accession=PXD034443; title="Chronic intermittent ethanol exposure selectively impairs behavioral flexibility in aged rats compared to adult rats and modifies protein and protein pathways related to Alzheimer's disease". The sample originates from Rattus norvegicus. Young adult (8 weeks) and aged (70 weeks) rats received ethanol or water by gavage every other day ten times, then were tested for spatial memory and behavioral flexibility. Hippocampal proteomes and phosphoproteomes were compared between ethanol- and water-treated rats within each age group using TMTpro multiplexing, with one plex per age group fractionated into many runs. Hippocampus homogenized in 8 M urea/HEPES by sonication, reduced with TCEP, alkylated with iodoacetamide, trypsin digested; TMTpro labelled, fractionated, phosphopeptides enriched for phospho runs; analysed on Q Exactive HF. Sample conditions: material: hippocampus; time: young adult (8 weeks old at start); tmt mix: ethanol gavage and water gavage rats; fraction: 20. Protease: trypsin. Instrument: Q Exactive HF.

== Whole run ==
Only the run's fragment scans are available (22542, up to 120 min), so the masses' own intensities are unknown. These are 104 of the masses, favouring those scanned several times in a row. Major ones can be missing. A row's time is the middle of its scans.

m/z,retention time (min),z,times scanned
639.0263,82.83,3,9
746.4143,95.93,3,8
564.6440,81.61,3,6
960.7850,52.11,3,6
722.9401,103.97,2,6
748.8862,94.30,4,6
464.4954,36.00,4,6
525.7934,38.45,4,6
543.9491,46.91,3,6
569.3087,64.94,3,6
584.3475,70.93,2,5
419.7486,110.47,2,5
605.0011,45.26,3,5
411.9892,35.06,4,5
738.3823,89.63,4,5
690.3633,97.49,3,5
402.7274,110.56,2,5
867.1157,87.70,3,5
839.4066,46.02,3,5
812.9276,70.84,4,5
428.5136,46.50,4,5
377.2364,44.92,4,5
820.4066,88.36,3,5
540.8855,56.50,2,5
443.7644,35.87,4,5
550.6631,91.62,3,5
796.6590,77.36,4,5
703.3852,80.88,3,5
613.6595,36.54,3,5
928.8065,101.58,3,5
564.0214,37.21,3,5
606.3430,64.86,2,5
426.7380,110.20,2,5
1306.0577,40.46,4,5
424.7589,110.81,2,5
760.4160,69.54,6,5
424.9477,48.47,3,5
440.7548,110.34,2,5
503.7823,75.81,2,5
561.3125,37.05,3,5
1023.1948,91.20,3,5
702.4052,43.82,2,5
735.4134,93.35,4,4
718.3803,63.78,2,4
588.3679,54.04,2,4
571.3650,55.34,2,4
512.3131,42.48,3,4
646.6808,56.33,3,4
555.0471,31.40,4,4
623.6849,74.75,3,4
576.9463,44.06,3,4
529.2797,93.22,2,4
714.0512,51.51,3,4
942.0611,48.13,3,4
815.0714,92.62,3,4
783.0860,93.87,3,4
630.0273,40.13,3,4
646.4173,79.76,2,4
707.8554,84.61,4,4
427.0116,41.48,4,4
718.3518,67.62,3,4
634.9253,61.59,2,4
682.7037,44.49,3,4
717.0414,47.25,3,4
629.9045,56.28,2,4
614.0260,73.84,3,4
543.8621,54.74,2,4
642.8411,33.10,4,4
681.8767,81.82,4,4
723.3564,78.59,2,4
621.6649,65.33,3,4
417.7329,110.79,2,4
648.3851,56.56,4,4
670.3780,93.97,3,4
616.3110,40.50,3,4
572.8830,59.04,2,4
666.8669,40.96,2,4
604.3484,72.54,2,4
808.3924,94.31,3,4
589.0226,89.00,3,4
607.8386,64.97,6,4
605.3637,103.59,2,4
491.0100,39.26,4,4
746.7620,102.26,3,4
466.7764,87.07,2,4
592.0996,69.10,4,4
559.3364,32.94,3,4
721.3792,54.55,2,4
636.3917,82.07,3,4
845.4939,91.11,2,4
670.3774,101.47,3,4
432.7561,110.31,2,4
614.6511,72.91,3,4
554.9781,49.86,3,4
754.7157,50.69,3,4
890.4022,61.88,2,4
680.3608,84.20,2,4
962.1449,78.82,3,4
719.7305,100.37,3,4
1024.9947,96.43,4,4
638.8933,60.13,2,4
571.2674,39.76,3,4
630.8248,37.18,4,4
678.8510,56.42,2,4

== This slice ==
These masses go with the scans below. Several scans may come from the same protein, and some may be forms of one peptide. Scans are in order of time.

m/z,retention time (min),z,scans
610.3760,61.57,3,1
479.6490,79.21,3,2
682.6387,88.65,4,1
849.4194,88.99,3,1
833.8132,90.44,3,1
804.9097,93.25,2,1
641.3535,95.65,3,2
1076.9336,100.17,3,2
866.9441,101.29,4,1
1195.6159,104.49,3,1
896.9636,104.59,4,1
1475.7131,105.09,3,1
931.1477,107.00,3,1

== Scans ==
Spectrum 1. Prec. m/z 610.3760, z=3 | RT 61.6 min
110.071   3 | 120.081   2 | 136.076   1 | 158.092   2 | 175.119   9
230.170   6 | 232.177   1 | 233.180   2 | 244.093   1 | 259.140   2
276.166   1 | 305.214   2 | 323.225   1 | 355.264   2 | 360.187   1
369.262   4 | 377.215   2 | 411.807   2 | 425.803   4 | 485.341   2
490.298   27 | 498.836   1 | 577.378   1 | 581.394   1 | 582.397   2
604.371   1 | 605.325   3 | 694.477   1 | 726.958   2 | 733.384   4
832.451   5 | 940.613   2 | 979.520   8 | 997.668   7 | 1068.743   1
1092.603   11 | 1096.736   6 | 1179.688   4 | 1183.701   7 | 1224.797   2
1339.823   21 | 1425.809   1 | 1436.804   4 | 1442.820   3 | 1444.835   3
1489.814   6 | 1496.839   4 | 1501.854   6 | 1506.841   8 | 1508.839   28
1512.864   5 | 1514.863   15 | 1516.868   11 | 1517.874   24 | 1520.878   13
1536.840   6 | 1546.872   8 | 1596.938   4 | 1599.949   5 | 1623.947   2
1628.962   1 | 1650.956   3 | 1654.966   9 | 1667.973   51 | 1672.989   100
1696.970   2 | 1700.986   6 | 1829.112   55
Peak annotations:
175.12: y_1 +R
276.17: y_2 +T
377.22: y_3 +T
490.30: y_4 +L
605.33: y_5 +D
733.38: y_6 +Q
832.45: y_7 +V
979.52: y_8 +F
1092.60: y_9 +L
369.26: b_1 2+ +(tmtpro)-K(tmtpro)
425.80: b_2 2+ +L
997.67: b_3 +F
1096.74: b_4 +V
1224.80: b_5 +Q
1339.82: b_6 +D
726.96: b_7 2+ +L
158.09: y_1-NH3
259.14: y_2-NH3
360.19: y_3-NH3
1068.74: a_4
604.37: precursor-H2O 3+
1829.11: precursor
120.08: imm. F
305.21: cleaved tag
Interpretation: (tmtpro)-K(tmtpro)LFVQDLTTR
ID confidence: very high, 99%
Could also be: none close

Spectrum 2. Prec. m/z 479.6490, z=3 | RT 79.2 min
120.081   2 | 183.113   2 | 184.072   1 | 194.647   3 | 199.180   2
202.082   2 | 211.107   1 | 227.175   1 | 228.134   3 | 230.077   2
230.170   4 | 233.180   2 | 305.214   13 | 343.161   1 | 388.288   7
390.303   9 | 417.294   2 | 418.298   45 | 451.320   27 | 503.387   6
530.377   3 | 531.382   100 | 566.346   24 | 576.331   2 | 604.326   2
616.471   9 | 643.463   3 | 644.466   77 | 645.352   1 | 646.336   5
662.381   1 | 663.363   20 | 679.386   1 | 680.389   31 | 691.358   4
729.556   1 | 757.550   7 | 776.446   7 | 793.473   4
Peak annotations:
451.32: y_1 +K(tmtpro)
566.35: y_2 +D
680.39: y_3 +N
793.47: y_4 +L
418.30: b_1 +(tmtpro)-L
531.38: b_2 +L
644.47: b_3 +L
757.55: b_4 +L
662.38: y_3-H2O
663.36: y_3-NH3
776.45: y_4-NH3
390.30: a_1
503.39: a_2
616.47: a_3
729.56: a_4
199.18: int LL-CO
202.08: int ND-CO
227.18: int LL
228.13: int LN
230.08: int ND
343.16: int LND
305.21: cleaved tag
Interpretation: (tmtpro)-LLLLNDK(tmtpro)
ID confidence: very high, 99%
Could also be: none close

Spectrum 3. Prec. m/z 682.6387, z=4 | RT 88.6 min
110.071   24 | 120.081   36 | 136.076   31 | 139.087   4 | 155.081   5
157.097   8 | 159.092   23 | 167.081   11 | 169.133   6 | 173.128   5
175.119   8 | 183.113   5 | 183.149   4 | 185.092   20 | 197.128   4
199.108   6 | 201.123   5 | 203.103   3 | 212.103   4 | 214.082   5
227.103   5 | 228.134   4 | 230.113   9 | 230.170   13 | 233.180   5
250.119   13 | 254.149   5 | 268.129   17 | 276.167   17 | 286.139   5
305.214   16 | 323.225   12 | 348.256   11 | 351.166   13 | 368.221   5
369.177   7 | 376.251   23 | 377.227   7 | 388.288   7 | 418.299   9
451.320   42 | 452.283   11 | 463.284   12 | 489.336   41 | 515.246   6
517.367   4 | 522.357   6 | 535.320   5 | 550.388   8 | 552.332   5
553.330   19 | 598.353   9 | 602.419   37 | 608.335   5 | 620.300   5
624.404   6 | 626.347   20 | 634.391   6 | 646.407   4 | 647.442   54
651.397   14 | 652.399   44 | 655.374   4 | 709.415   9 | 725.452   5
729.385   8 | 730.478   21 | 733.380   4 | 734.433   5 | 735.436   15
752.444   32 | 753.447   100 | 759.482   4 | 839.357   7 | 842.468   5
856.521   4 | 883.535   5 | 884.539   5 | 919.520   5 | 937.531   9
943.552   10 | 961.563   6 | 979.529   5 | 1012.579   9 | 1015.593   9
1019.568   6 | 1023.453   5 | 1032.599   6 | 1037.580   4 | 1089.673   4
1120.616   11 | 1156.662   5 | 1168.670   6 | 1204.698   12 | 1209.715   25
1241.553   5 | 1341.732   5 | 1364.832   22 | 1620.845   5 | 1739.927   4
Peak annotations:
451.32: y_1 +K(tmtpro)
550.39: y_2 +V
647.44: y_3 +P
376.25: b_1 +(tmtpro)-A
489.34: b_2 +I
602.42: b_3 +I
730.48: b_4 +Q
961.56: b_7 +SGS
1032.60: b_8 +A
856.52: b_6-H2O
943.55: b_7-H2O
348.26: a_1
136.08: imm. Y
159.09: imm. W
305.21: cleaved tag
Interpretation: (tmtpro)-AIIQSGSALSSWAVNYQPVK(tmtpro)
ID confidence: high, 90%
Could also be: none close

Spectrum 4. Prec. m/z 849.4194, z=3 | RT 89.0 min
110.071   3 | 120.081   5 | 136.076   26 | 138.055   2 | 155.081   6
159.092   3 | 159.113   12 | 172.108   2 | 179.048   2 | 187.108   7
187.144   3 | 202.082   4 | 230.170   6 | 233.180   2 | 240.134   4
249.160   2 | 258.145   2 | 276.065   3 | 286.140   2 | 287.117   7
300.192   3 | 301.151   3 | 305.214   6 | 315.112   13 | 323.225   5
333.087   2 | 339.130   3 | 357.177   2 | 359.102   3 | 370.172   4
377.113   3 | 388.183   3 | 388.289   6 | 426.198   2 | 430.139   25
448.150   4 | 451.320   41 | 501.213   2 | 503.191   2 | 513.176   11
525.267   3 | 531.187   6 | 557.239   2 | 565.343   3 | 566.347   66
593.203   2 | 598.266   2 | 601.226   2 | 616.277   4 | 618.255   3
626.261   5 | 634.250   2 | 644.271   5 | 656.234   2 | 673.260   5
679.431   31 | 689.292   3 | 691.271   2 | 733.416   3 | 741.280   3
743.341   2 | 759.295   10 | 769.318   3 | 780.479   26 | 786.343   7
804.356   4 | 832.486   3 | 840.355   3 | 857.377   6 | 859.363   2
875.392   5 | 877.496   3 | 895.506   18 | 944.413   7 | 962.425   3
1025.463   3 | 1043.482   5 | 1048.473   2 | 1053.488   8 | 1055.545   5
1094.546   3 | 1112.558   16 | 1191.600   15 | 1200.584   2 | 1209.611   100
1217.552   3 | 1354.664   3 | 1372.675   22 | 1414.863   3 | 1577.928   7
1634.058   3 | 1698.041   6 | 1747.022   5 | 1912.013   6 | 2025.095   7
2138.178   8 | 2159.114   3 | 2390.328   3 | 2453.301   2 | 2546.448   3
Peak annotations:
451.32: y_1 +K(tmtpro)
566.35: y_2 +D
679.43: y_3 +L
780.48: y_4 +T
895.51: y_5 +D
1055.55: y_6 +C(cam)
1112.56: y_7 +G
1209.61: y_8 +P
1372.68: y_9 +Y
187.11: b_2 +SV
301.15: b_3 +N
388.18: b_4 +S
634.25: b_6 +MD
691.27: b_7 +G
804.36: b_8 +L
875.39: b_9 +A
962.43: b_10 +S
877.50: y_5-H2O
1094.55: y_7-H2O
1191.60: y_8-H2O
1354.66: y_9-H2O
370.17: b_4-H2O
501.21: b_5-H2O
673.26: b_7-H2O
786.34: b_8-H2O
857.38: b_9-H2O
944.41: b_10-H2O
1043.48: b_11-H2O
159.11: a_2
155.08: int PG
202.08: int NS
240.13: int ASV-H2O
258.15: int ASV
276.07: int C(cam)D
286.14: int DGL
300.19: int SVL
315.11: int PGC(cam)
333.09: int GC(cam)D
357.18: int DGLA
359.10: int C(cam)DT-H2O
377.11: int C(cam)DT
430.14: int PGC(cam)D
448.15: int NSMD
531.19: int PGC(cam)DT
644.27: int PGC(cam)DTL
136.08: imm. Y
305.21: cleaved tag
Interpretation: SVNSMDGLASVLYPGC(cam)DTLDK(tmtpro)
ID confidence: very high, 99%
Could also be: none close

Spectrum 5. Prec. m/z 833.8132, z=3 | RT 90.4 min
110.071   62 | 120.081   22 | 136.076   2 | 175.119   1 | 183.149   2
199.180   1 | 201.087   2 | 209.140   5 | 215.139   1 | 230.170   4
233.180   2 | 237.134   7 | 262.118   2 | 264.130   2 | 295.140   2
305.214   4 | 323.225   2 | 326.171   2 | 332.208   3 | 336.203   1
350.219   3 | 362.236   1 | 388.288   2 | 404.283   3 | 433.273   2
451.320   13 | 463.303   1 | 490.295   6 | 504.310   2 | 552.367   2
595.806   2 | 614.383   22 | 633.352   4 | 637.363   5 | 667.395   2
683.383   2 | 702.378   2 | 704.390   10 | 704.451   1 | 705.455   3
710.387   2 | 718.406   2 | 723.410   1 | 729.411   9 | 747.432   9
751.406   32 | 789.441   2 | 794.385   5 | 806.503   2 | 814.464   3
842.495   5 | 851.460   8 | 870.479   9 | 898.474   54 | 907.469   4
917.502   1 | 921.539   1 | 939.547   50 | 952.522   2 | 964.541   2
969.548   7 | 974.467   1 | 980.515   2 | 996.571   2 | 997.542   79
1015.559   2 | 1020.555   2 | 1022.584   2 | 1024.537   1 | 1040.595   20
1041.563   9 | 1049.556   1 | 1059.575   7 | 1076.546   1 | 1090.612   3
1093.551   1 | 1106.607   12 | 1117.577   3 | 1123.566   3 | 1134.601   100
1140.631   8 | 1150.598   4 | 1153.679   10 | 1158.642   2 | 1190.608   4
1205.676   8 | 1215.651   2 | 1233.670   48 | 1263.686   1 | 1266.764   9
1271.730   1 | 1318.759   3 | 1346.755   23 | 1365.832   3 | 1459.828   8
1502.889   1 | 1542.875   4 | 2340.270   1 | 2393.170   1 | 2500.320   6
Peak annotations:
451.32: y_1 +K(tmtpro)
614.38: y_2 +Y
729.41: y_3 +D
842.50: y_4 +L
939.55: y_5 +P
1040.60: y_6 +T
1153.68: y_7 +I
1266.76: y_8 +I
1365.83: y_9 +V
1502.89: y_10 +H
362.24: b_1 +(tmtpro)-G
490.30: b_2 +Q
637.36: b_3 +F
751.41: b_4 +N
898.47: b_5 +F
997.54: b_6 +V
1134.60: b_7 +H
1233.67: b_8 +V
1346.76: b_9 +I
1459.83: b_10 +I
921.54: y_5-H2O
1022.58: y_6-H2O
996.57: y_14-H2O 2+
980.52: b_6-NH3
1117.58: b_7-NH3
1215.65: b_8-H2O
1542.88: b_11-H2O
723.41: a_4
870.48: a_5
969.55: a_6
1106.61: a_7
1205.68: a_8
1318.76: a_9
209.14: int VH-CO
215.14: int IT
237.13: int VH
262.12: int FN
326.17: int PLD
336.20: int VHV
350.22: int HVI
463.30: int HVII
110.07: imm. H
120.08: imm. F
136.08: imm. Y
305.21: cleaved tag
Interpretation: (tmtpro)-GQFNFVHVIITPLDYK(tmtpro)
ID confidence: very high, 99%
Could also be: none close

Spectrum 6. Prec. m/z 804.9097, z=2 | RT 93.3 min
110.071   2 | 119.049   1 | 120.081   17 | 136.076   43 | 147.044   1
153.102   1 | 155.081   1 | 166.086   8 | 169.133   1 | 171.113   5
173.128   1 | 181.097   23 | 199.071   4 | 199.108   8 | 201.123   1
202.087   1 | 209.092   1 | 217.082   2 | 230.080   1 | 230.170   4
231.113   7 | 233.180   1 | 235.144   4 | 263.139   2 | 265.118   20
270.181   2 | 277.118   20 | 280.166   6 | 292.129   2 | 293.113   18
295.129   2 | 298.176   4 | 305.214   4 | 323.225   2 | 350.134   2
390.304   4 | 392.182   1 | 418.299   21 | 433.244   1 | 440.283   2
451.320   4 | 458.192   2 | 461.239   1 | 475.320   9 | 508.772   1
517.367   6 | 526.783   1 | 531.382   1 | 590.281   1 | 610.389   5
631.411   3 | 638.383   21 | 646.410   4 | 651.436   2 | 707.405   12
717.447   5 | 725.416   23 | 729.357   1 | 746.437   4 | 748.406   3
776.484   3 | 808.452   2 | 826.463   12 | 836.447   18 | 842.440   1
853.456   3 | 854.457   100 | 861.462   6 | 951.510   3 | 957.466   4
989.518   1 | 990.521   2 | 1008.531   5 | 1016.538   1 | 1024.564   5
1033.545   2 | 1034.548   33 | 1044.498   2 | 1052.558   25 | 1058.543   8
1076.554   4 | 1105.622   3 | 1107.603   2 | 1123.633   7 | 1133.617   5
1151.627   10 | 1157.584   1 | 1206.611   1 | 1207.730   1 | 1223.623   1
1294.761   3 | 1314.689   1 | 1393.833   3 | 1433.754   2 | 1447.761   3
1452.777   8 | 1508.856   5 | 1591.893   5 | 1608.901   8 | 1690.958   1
Peak annotations:
166.09: y_1 +F
295.13: y_2 +E
458.19: y_3 +Y
418.30: b_1 +(tmtpro)-L
475.32: b_2 +G
638.38: b_3 +Y
725.42: b_4 +S
854.46: b_5 +E
951.51: b_6 +P
1052.56: b_7 +T
1151.63: b_8 +V
1314.69: b_9 +Y
277.12: y_2-H2O
707.41: b_4-H2O
836.45: b_5-H2O
1034.55: b_7-H2O
1133.62: b_8-H2O
390.30: a_1
610.39: a_3
826.46: a_5
1024.56: a_7
1123.63: a_8
171.11: int PT-CO
173.13: int TV-CO
181.10: int PT-H2O
199.07: int SE-H2O
199.11: int PT
201.12: int TV
217.08: int SE
235.14: int VY-CO
263.14: int VY
265.12: int YE-CO
280.17: int PTV-H2O
293.11: int YE
298.18: int PTV
392.18: int VYE
461.24: int PTVY
590.28: int PTVYE
120.08: imm. F
136.08: imm. Y
305.21: cleaved tag
Interpretation: (tmtpro)-LGYSEPTVYEF
ID confidence: very high, 99%
Could also be: none close

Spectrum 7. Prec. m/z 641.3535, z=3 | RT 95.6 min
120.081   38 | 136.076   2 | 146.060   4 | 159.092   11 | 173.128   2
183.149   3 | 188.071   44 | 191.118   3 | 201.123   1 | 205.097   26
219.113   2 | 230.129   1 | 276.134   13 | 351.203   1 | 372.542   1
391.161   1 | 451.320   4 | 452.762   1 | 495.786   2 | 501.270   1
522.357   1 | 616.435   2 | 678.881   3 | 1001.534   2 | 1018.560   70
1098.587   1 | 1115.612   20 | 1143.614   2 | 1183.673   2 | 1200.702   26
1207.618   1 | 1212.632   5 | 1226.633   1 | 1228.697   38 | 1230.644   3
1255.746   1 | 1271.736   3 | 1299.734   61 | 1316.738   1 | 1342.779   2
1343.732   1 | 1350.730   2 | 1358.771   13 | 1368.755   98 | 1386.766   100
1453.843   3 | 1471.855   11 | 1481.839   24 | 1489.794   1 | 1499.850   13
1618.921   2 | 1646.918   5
Peak annotations:
205.10: y_1 +W
276.13: y_2 +A
452.76: b_6 2+
1018.56: b_7 +N
1115.61: b_8 +P
1228.70: b_9 +I
1299.73: b_10 +A
1386.77: b_11 +S
1499.85: b_12 +I
1646.92: b_13 +F
1001.53: b_7-NH3
501.27: b_7-NH3 2+
1098.59: b_8-NH3
1368.76: b_11-H2O
1481.84: b_12-H2O
1200.70: a_9
1271.74: a_10
1358.77: a_11
1471.86: a_12
1618.92: a_13
173.13: int SI-CO
191.12: int FA-CO
201.12: int SI
219.11: int FA
120.08: imm. F
159.09: imm. W
Interpretation: (tmtpro)-GRPTSTNPIASIFAW
ID confidence: very high, 99%
Could also be: none close

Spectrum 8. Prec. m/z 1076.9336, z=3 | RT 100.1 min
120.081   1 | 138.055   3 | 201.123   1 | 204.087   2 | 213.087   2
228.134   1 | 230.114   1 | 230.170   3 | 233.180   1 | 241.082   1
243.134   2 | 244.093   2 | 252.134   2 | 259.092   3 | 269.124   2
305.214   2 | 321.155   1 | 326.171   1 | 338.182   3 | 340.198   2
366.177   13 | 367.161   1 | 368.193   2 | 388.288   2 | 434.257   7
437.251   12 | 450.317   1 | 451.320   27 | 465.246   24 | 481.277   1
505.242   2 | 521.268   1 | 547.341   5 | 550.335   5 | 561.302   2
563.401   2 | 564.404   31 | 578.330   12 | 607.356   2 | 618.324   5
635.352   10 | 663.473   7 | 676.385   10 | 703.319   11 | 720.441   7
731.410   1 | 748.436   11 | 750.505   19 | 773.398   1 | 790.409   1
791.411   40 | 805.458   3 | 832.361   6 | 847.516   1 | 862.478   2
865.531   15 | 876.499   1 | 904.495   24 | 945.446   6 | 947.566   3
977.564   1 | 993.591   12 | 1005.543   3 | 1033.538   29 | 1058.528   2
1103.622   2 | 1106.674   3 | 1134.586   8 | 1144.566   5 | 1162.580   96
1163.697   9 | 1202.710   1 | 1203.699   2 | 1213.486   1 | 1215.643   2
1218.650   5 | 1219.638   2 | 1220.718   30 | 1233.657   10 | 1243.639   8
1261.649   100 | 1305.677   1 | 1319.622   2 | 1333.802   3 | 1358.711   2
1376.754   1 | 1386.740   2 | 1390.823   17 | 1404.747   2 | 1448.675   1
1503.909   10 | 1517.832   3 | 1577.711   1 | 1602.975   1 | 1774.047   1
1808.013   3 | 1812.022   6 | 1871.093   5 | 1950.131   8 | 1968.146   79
Peak annotations:
451.32: y_1 +K(tmtpro)
564.40: y_2 +L
663.47: y_3 +V
750.51: y_4 +S
865.53: y_5 +D
993.59: y_6 +Q
1106.67: y_7 +L
1163.70: y_8 +G
1220.72: y_9 +G
1333.80: y_10 +I
1390.82: y_11 +G
1503.91: y_12 +L
1602.98: y_13 +V
1774.05: y_15 +GN
1871.09: y_16 +P
1968.15: y_17 +P
434.26: b_1 +(tmtpro)-E
547.34: b_2 +L
676.39: b_3 +E
791.41: b_4 +D
904.50: b_5 +L
1033.54: b_6 +E
1162.58: b_7 +E
1261.65: b_8 +V
1358.71: b_9 +P
847.52: y_5-H2O
1202.71: y_9-H2O
1203.70: y_9-NH3
1950.13: y_17-H2O
773.40: b_4-H2O
1144.57: b_7-H2O
1243.64: b_8-H2O
876.50: a_5
1005.54: a_6
1134.59: a_7
1233.66: a_8
228.13: int GIG
241.08: int EE-H2O
243.13: int LE
244.09: int QD
252.13: int PPG
259.09: int EE
269.12: int PGN
326.17: int EVP
366.18: int PPGN
368.19: int PGNV
465.25: int PPGNV
481.28: int PGNVL
578.33: int PPGNVL
305.21: cleaved tag
Interpretation: (tmtpro)-ELEDLEEVPPGNVLGIGGLQDSVLK(tmtpro)
ID confidence: very high, 99%
Could also be: none close

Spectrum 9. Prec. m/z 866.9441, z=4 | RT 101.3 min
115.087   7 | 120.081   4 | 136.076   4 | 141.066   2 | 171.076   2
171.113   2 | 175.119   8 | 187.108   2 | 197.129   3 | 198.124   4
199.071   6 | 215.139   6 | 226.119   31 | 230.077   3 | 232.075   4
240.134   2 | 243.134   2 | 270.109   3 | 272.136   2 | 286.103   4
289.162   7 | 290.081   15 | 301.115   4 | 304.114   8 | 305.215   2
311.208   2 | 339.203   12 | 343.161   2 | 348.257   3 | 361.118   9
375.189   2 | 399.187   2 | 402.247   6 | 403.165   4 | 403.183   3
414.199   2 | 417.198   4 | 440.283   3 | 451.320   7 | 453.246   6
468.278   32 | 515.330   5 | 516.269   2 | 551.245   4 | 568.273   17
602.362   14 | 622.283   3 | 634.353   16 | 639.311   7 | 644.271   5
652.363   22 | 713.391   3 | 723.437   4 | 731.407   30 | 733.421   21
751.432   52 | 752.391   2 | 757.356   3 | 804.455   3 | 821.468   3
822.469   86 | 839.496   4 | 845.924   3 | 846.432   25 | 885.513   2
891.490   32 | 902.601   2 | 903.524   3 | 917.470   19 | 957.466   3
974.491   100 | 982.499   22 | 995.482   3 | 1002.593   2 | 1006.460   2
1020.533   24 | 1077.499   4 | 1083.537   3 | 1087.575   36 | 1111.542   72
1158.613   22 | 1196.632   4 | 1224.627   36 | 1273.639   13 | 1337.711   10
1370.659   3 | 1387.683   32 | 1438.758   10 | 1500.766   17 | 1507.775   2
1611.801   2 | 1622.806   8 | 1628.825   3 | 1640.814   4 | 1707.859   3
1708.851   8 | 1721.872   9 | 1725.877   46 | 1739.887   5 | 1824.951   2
Peak annotations:
175.12: y_1 +R
289.16: y_2 +N
402.25: y_3 +L
515.33: y_4 +L
602.36: y_5 +S
731.41: y_6 +E
846.43: y_7 +D
917.47: y_8 +A
974.49: y_9 +G
1087.58: y_10 +L
1158.61: y_11 +A
1273.64: y_12 +D
1387.68: y_13 +N
1500.77: y_14 +I
1628.83: y_15 +Q
1725.88: y_16 +P
1824.95: y_17 +V
468.28: b_1 +(tmtpro)-Y
652.36: b_3 +PS
751.43: b_4 +V
822.47: b_5 +A
982.50: b_6 +C(cam)
1111.54: b_7 +E
1224.63: b_8 +I
1337.71: b_9 +L
1438.76: b_10 +T
1640.81: b_12 +SD
1739.89: b_13 +V
272.14: y_2-NH3
713.39: y_6-H2O
957.47: y_9-NH3
1370.66: y_13-NH3
1611.80: y_15-NH3
1707.86: y_16-H2O
1708.85: y_16-NH3
634.35: b_3-H2O
733.42: b_4-H2O
804.46: b_5-H2O
1507.78: b_11-H2O
1622.81: b_12-H2O
1721.87: b_13-H2O
440.28: a_1
723.44: a_4
1196.63: a_8
171.11: int VA
187.11: int SV
197.13: int VP
198.12: int PQ-CO
215.14: int LT
226.12: int PQ
230.08: int ND
232.08: int AC(cam)
243.13: int EI
286.10: int TSD-H2O
290.08: int C(cam)E
301.12: int NDA
304.11: int TSD
339.20: int PQI
343.16: int IND
361.12: int AC(cam)E
399.19: int SDVP
403.17: int C(cam)EI
403.18: int TSDV
414.20: int INDA
417.20: int LTSD
453.25: int PQIN
568.27: int PQIND
639.31: int PQINDA
644.27: int PSVAC(cam)E
136.08: imm. Y
305.22: cleaved tag
Interpretation: (tmtpro)-YPSVAC(cam)EILTSDVPQINDALGADESLLNR
ID confidence: very high, 99%
Could also be: none close

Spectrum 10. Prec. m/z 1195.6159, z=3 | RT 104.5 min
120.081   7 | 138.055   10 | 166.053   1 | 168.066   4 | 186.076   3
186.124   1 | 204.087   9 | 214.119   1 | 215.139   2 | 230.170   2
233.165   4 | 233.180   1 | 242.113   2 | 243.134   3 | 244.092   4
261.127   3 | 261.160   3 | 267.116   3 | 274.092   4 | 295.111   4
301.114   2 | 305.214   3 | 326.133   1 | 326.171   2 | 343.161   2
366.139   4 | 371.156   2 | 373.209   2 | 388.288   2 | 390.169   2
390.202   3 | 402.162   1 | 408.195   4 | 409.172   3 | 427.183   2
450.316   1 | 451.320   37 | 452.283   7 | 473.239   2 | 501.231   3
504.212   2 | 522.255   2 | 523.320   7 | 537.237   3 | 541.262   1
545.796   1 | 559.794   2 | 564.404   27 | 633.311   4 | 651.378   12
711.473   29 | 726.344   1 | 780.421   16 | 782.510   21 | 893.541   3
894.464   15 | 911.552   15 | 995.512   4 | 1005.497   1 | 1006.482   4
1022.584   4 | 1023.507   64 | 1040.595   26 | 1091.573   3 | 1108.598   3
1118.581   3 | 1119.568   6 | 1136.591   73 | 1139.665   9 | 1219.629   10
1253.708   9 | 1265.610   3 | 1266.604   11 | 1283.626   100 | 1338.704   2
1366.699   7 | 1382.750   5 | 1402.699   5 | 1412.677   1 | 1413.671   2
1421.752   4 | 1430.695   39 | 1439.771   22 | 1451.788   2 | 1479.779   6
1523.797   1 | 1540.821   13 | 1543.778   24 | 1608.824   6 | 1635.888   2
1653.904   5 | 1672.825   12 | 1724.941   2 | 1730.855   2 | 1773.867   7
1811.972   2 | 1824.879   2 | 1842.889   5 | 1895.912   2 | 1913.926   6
Peak annotations:
451.32: y_1 +K(tmtpro)
564.40: y_2 +L
711.47: y_3 +F
782.51: y_4 +A
911.55: y_5 +E
1040.60: y_6 +E
1139.67: y_7 +V
1253.71: y_8 +N
1382.75: y_9 +E
1439.77: y_10 +G
1540.82: y_11 +T
1653.90: y_12 +L
1724.94: y_13 +A
1811.97: y_14 +S
452.28: b_1 +(tmtpro)-F
523.32: b_2 +A
651.38: b_3 +Q
780.42: b_4 +E
894.46: b_5 +N
1023.51: b_6 +E
1136.59: b_7 +L
1283.63: b_8 +M(ox)
1430.70: b_9 +F
1543.78: b_10 +L
1672.83: b_11 +E
1773.87: b_12 +T
893.54: y_5-H2O
1022.58: y_6-H2O
1421.75: y_10-H2O
1523.80: y_11-NH3
1635.89: y_12-H2O
1005.50: b_6-H2O
1006.48: b_6-NH3
1118.58: b_7-H2O
1119.57: b_7-NH3
1219.63: b_8-CH4SO
1265.61: b_8-H2O
1266.60: b_8-NH3
1366.70: b_9-CH4SO
1412.68: b_9-H2O
1413.67: b_9-NH3
1479.78: b_10-CH4SO
1608.82: b_11-CH4SO
1842.89: b_13-H2O
1913.93: b_14-H2O
995.51: a_6
1108.60: a_7
1402.70: a_9
186.12: int NV-CO
214.12: int NV
215.14: int LT
233.17: int FL-CO
243.13: int EL
244.09: int EN
261.13: int LM(ox)
261.16: int FL
267.12: int M(ox)F-CO
295.11: int M(ox)F
301.11: int GEN
343.16: int ENV
373.21: int TSAL
390.17: int ELM(ox)
390.20: int FLE
402.16: int TGEN
408.20: int LM(ox)F
504.21: int NELM(ox)
537.24: int ELM(ox)F
120.08: imm. F
305.21: cleaved tag
Interpretation: (tmtpro)-FAQENELM(ox)FLETSALTGENVEEAFLK(tmtpro)
ID confidence: very high, 99%
Could also be: none close

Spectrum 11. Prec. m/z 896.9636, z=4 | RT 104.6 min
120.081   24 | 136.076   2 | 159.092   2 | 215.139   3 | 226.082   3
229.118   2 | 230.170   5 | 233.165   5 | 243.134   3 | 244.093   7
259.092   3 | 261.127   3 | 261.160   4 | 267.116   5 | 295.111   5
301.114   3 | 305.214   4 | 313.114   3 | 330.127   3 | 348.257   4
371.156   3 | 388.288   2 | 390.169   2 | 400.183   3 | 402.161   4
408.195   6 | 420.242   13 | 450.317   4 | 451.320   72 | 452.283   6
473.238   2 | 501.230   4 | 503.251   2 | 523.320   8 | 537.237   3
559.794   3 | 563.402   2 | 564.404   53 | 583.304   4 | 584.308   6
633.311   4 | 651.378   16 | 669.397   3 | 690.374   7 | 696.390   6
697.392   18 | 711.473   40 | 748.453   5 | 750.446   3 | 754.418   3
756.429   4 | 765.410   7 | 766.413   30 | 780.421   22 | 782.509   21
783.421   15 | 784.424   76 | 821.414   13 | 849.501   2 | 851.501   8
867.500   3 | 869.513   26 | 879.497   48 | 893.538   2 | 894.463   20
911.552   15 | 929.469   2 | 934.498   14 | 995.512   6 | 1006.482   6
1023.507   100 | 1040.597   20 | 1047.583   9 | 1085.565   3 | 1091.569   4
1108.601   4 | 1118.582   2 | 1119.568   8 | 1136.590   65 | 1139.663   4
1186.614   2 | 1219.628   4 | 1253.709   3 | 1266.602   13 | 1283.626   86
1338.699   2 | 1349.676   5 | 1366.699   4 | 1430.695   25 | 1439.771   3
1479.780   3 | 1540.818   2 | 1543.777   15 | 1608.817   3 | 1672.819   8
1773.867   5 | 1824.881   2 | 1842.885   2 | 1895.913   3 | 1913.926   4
The same neutral mass as scan 10, at another charge and at about the same time. Shared peaks include that scan's y_3, y_4, y_5, y_6, y_7, y_8, y_10 and y_11.
Peak annotations:
451.32: y_1 +K(tmtpro)
564.40: y_2 +L
711.47: y_3 +F
782.51: y_4 +A
911.55: y_5 +E
1040.60: y_6 +E
1139.66: y_7 +V
1253.71: y_8 +N
1439.77: y_10 +GE
1540.82: y_11 +T
452.28: b_1 +(tmtpro)-F
523.32: b_2 +A
651.38: b_3 +Q
780.42: b_4 +E
894.46: b_5 +N
1023.51: b_6 +E
1136.59: b_7 +L
1283.63: b_8 +M(ox)
1430.70: b_9 +F
1543.78: b_10 +L
1672.82: b_11 +E
1773.87: b_12 +T
893.54: y_5-H2O
1006.48: b_6-NH3
1118.58: b_7-H2O
1119.57: b_7-NH3
1219.63: b_8-CH4SO
1266.60: b_8-NH3
1366.70: b_9-CH4SO
1479.78: b_10-CH4SO
1608.82: b_11-CH4SO
1842.89: b_13-H2O
1913.93: b_14-H2O
995.51: a_6
1108.60: a_7
215.14: int LT
226.08: int EN-H2O
229.12: int VE
233.17: int FL-CO
243.13: int EL
244.09: int EN
259.09: int EE
261.13: int LM(ox)
261.16: int FL
267.12: int M(ox)F-CO
295.11: int M(ox)F
301.11: int GEN
330.13: int EEA
390.17: int ELM(ox)
400.18: int GENV
402.16: int TGEN
408.20: int LM(ox)F
537.24: int ELM(ox)F
120.08: imm. F
305.21: cleaved tag
Interpretation: (tmtpro)-FAQENELM(ox)FLETSALTGENVEEAFLK(tmtpro)
ID confidence: very high, 99%
Could also be: none close

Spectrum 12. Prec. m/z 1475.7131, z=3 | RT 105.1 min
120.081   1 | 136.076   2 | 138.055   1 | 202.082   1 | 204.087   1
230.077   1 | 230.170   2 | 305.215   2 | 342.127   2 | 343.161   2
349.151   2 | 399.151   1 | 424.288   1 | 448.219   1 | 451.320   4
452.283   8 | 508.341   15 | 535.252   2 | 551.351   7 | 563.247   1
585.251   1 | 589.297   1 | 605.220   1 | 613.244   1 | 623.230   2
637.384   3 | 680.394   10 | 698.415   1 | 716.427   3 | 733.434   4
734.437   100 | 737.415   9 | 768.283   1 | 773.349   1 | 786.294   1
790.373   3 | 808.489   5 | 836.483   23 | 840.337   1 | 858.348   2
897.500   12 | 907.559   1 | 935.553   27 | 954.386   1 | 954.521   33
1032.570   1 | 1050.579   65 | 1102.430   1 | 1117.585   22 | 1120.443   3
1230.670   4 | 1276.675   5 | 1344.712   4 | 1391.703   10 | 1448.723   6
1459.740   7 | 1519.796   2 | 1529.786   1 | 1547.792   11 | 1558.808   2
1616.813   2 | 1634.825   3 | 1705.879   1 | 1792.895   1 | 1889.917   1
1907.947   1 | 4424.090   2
Peak annotations:
451.32: y_1 +K(tmtpro)
508.34: y_2 +G
637.38: y_3 +E
734.44: y_4 +P
897.50: y_5 +Y
954.52: y_6 +G
1117.59: y_7 +Y
1230.67: y_8 +L
1344.71: y_9 +N
1459.74: y_10 +D
1558.81: y_11 +V
1705.88: y_12 +F
452.28: b_1 +(tmtpro)-F
551.35: b_2 +V
680.39: b_3 +E
737.42: b_4 +G
836.48: b_5 +V
935.55: b_6 +V
1050.58: b_7 +D
1276.68: b_9 +PE
1391.70: b_10 +D
1448.72: b_11 +G
1547.79: b_12 +V
1634.83: b_13 +S
1792.90: b_15 +GT
716.43: y_4-H2O
1032.57: b_7-H2O
1529.79: b_12-H2O
1616.81: b_13-H2O
1889.92: b_16-H2O
424.29: a_1
808.49: a_5
907.56: a_6
1519.80: a_12
202.08: int SN
230.08: int DN
342.13: int DPE
343.16: int DNL
349.15: int SNF
399.15: int PEDG
448.22: int VSNF
585.25: int PEDGVS
120.08: imm. F
136.08: imm. Y
305.22: cleaved tag
Interpretation: (tmtpro)-FVEGVVDPEDGVSGTDFDYSVSNFVDNLYGYPEGK(tmtpro)
ID confidence: very high, 99%
Could also be: none close

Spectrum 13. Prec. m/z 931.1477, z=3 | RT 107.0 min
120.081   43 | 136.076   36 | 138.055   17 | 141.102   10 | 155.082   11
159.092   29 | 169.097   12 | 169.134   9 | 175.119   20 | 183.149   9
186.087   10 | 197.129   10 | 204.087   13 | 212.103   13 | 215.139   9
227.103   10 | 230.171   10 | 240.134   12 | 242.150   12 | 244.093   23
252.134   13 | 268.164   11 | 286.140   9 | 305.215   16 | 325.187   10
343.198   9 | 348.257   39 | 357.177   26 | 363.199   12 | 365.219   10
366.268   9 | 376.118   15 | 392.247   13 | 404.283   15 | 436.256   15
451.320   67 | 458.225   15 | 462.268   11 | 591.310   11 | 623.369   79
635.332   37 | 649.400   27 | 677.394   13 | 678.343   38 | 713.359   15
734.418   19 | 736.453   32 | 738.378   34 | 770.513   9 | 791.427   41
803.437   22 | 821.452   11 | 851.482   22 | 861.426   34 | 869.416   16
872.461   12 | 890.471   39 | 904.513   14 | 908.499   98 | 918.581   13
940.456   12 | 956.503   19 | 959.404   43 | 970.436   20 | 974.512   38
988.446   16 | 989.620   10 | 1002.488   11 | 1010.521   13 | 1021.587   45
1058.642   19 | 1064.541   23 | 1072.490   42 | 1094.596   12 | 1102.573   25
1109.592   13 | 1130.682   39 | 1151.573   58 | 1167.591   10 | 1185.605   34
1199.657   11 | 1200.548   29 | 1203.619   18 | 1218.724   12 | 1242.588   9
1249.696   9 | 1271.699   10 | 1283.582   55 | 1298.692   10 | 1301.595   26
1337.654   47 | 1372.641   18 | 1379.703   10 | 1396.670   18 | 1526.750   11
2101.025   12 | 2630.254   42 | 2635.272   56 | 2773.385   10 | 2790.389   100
Peak annotations:
451.32: y_1 +K(tmtpro)
623.37: y_3 +GD
736.45: y_4 +L
851.48: y_5 +D
908.50: y_6 +G
1021.59: y_7 +L
1249.70: y_9 +DI
392.25: b_1 +(tmtpro)-S
959.40: b_6
1072.49: b_7 +L
1200.55: b_8 +Q
1301.60: b_9 +T
635.33: b_4-H3PO4
861.43: b_6-H3PO4
974.51: b_7-H3PO4
1102.57: b_8-H3PO4
1203.62: b_9-H3PO4
1283.58: b_9-H2O
1396.67: b_10-H2O
286.14: int LGD
325.19: int LQT-H2O
343.20: int LQT
357.18: int LQD
458.23: int TLQD
305.22: cleaved tag
Interpretation: (tmtpro)-SSSS(ph)PELQTLQDILGDLGDK(tmtpro)
ID confidence: low, 60%
Could also be: (tmtpro)-SSS(ph)SPELQTLQDILGDLGDK(tmtpro) (very low, 30%); (tmtpro)-SS(ph)SSPELQTLQDILGDLGDK(tmtpro) (very low, 10%)
The fragments leave the site open.

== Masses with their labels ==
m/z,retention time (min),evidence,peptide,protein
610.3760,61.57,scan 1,(tmtpro)-K(tmtpro)LFVQDLTTR,Kif5c
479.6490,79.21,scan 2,(tmtpro)-LLLLNDK(tmtpro),Kif5c
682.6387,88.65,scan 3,(tmtpro)-AIIQSGSALSSWAVNYQPVK(tmtpro),Nlgn3
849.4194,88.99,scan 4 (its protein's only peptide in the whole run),SVNSMDGLASVLYPGC(cam)DTLDK(tmtpro),Acsl3 (rests on one peptide)
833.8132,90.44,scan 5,(tmtpro)-GQFNFVHVIITPLDYK(tmtpro),Tsc2
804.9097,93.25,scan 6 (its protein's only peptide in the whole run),(tmtpro)-LGYSEPTVYEF,Ncam2 (rests on one peptide)
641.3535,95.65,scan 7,(tmtpro)-GRPTSTNPIASIFAW,Idh2
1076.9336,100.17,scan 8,(tmtpro)-ELEDLEEVPPGNVLGIGGLQDSVLK(tmtpro),Efl1
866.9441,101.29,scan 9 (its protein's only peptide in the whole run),(tmtpro)-YPSVAC(cam)EILTSDVPQINDALGADESLLNR,Ppp6r1 (rests on one peptide)
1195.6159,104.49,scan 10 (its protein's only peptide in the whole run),(tmtpro)-FAQENELM(ox)FLETSALTGENVEEAFLK(tmtpro),Rab4b (rests on one peptide)
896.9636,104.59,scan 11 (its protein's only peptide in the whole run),(tmtpro)-FAQENELM(ox)FLETSALTGENVEEAFLK(tmtpro),Rab4b (rests on one peptide)
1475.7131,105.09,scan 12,(tmtpro)-FVEGVVDPEDGVSGTDFDYSVSNFVDNLYGYPEGK(tmtpro),Nlgn3
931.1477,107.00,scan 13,(tmtpro)-SSSS(ph)PELQTLQDILGDLGDK(tmtpro) (site uncertain),Tsc2

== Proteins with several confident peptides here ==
- Scans 1 and 2: 2 peptides of Kinesin heavy chain isoform 5C (Kif5c, P56536). These scans cover residues 769-775 and 802-811 of its 955 residues.
- Scans 3 and 12: 2 peptides of Neuroligin-3 (Nlgn3, Q62889). These scans cover residues 310-329 and 413-447 of its 848 residues.
- Scans 5 and 13: 2 peptides of Tuberin (Tsc2, P49816). These scans cover residues 1387-1406 and 1666-1681 of its 1809 residues.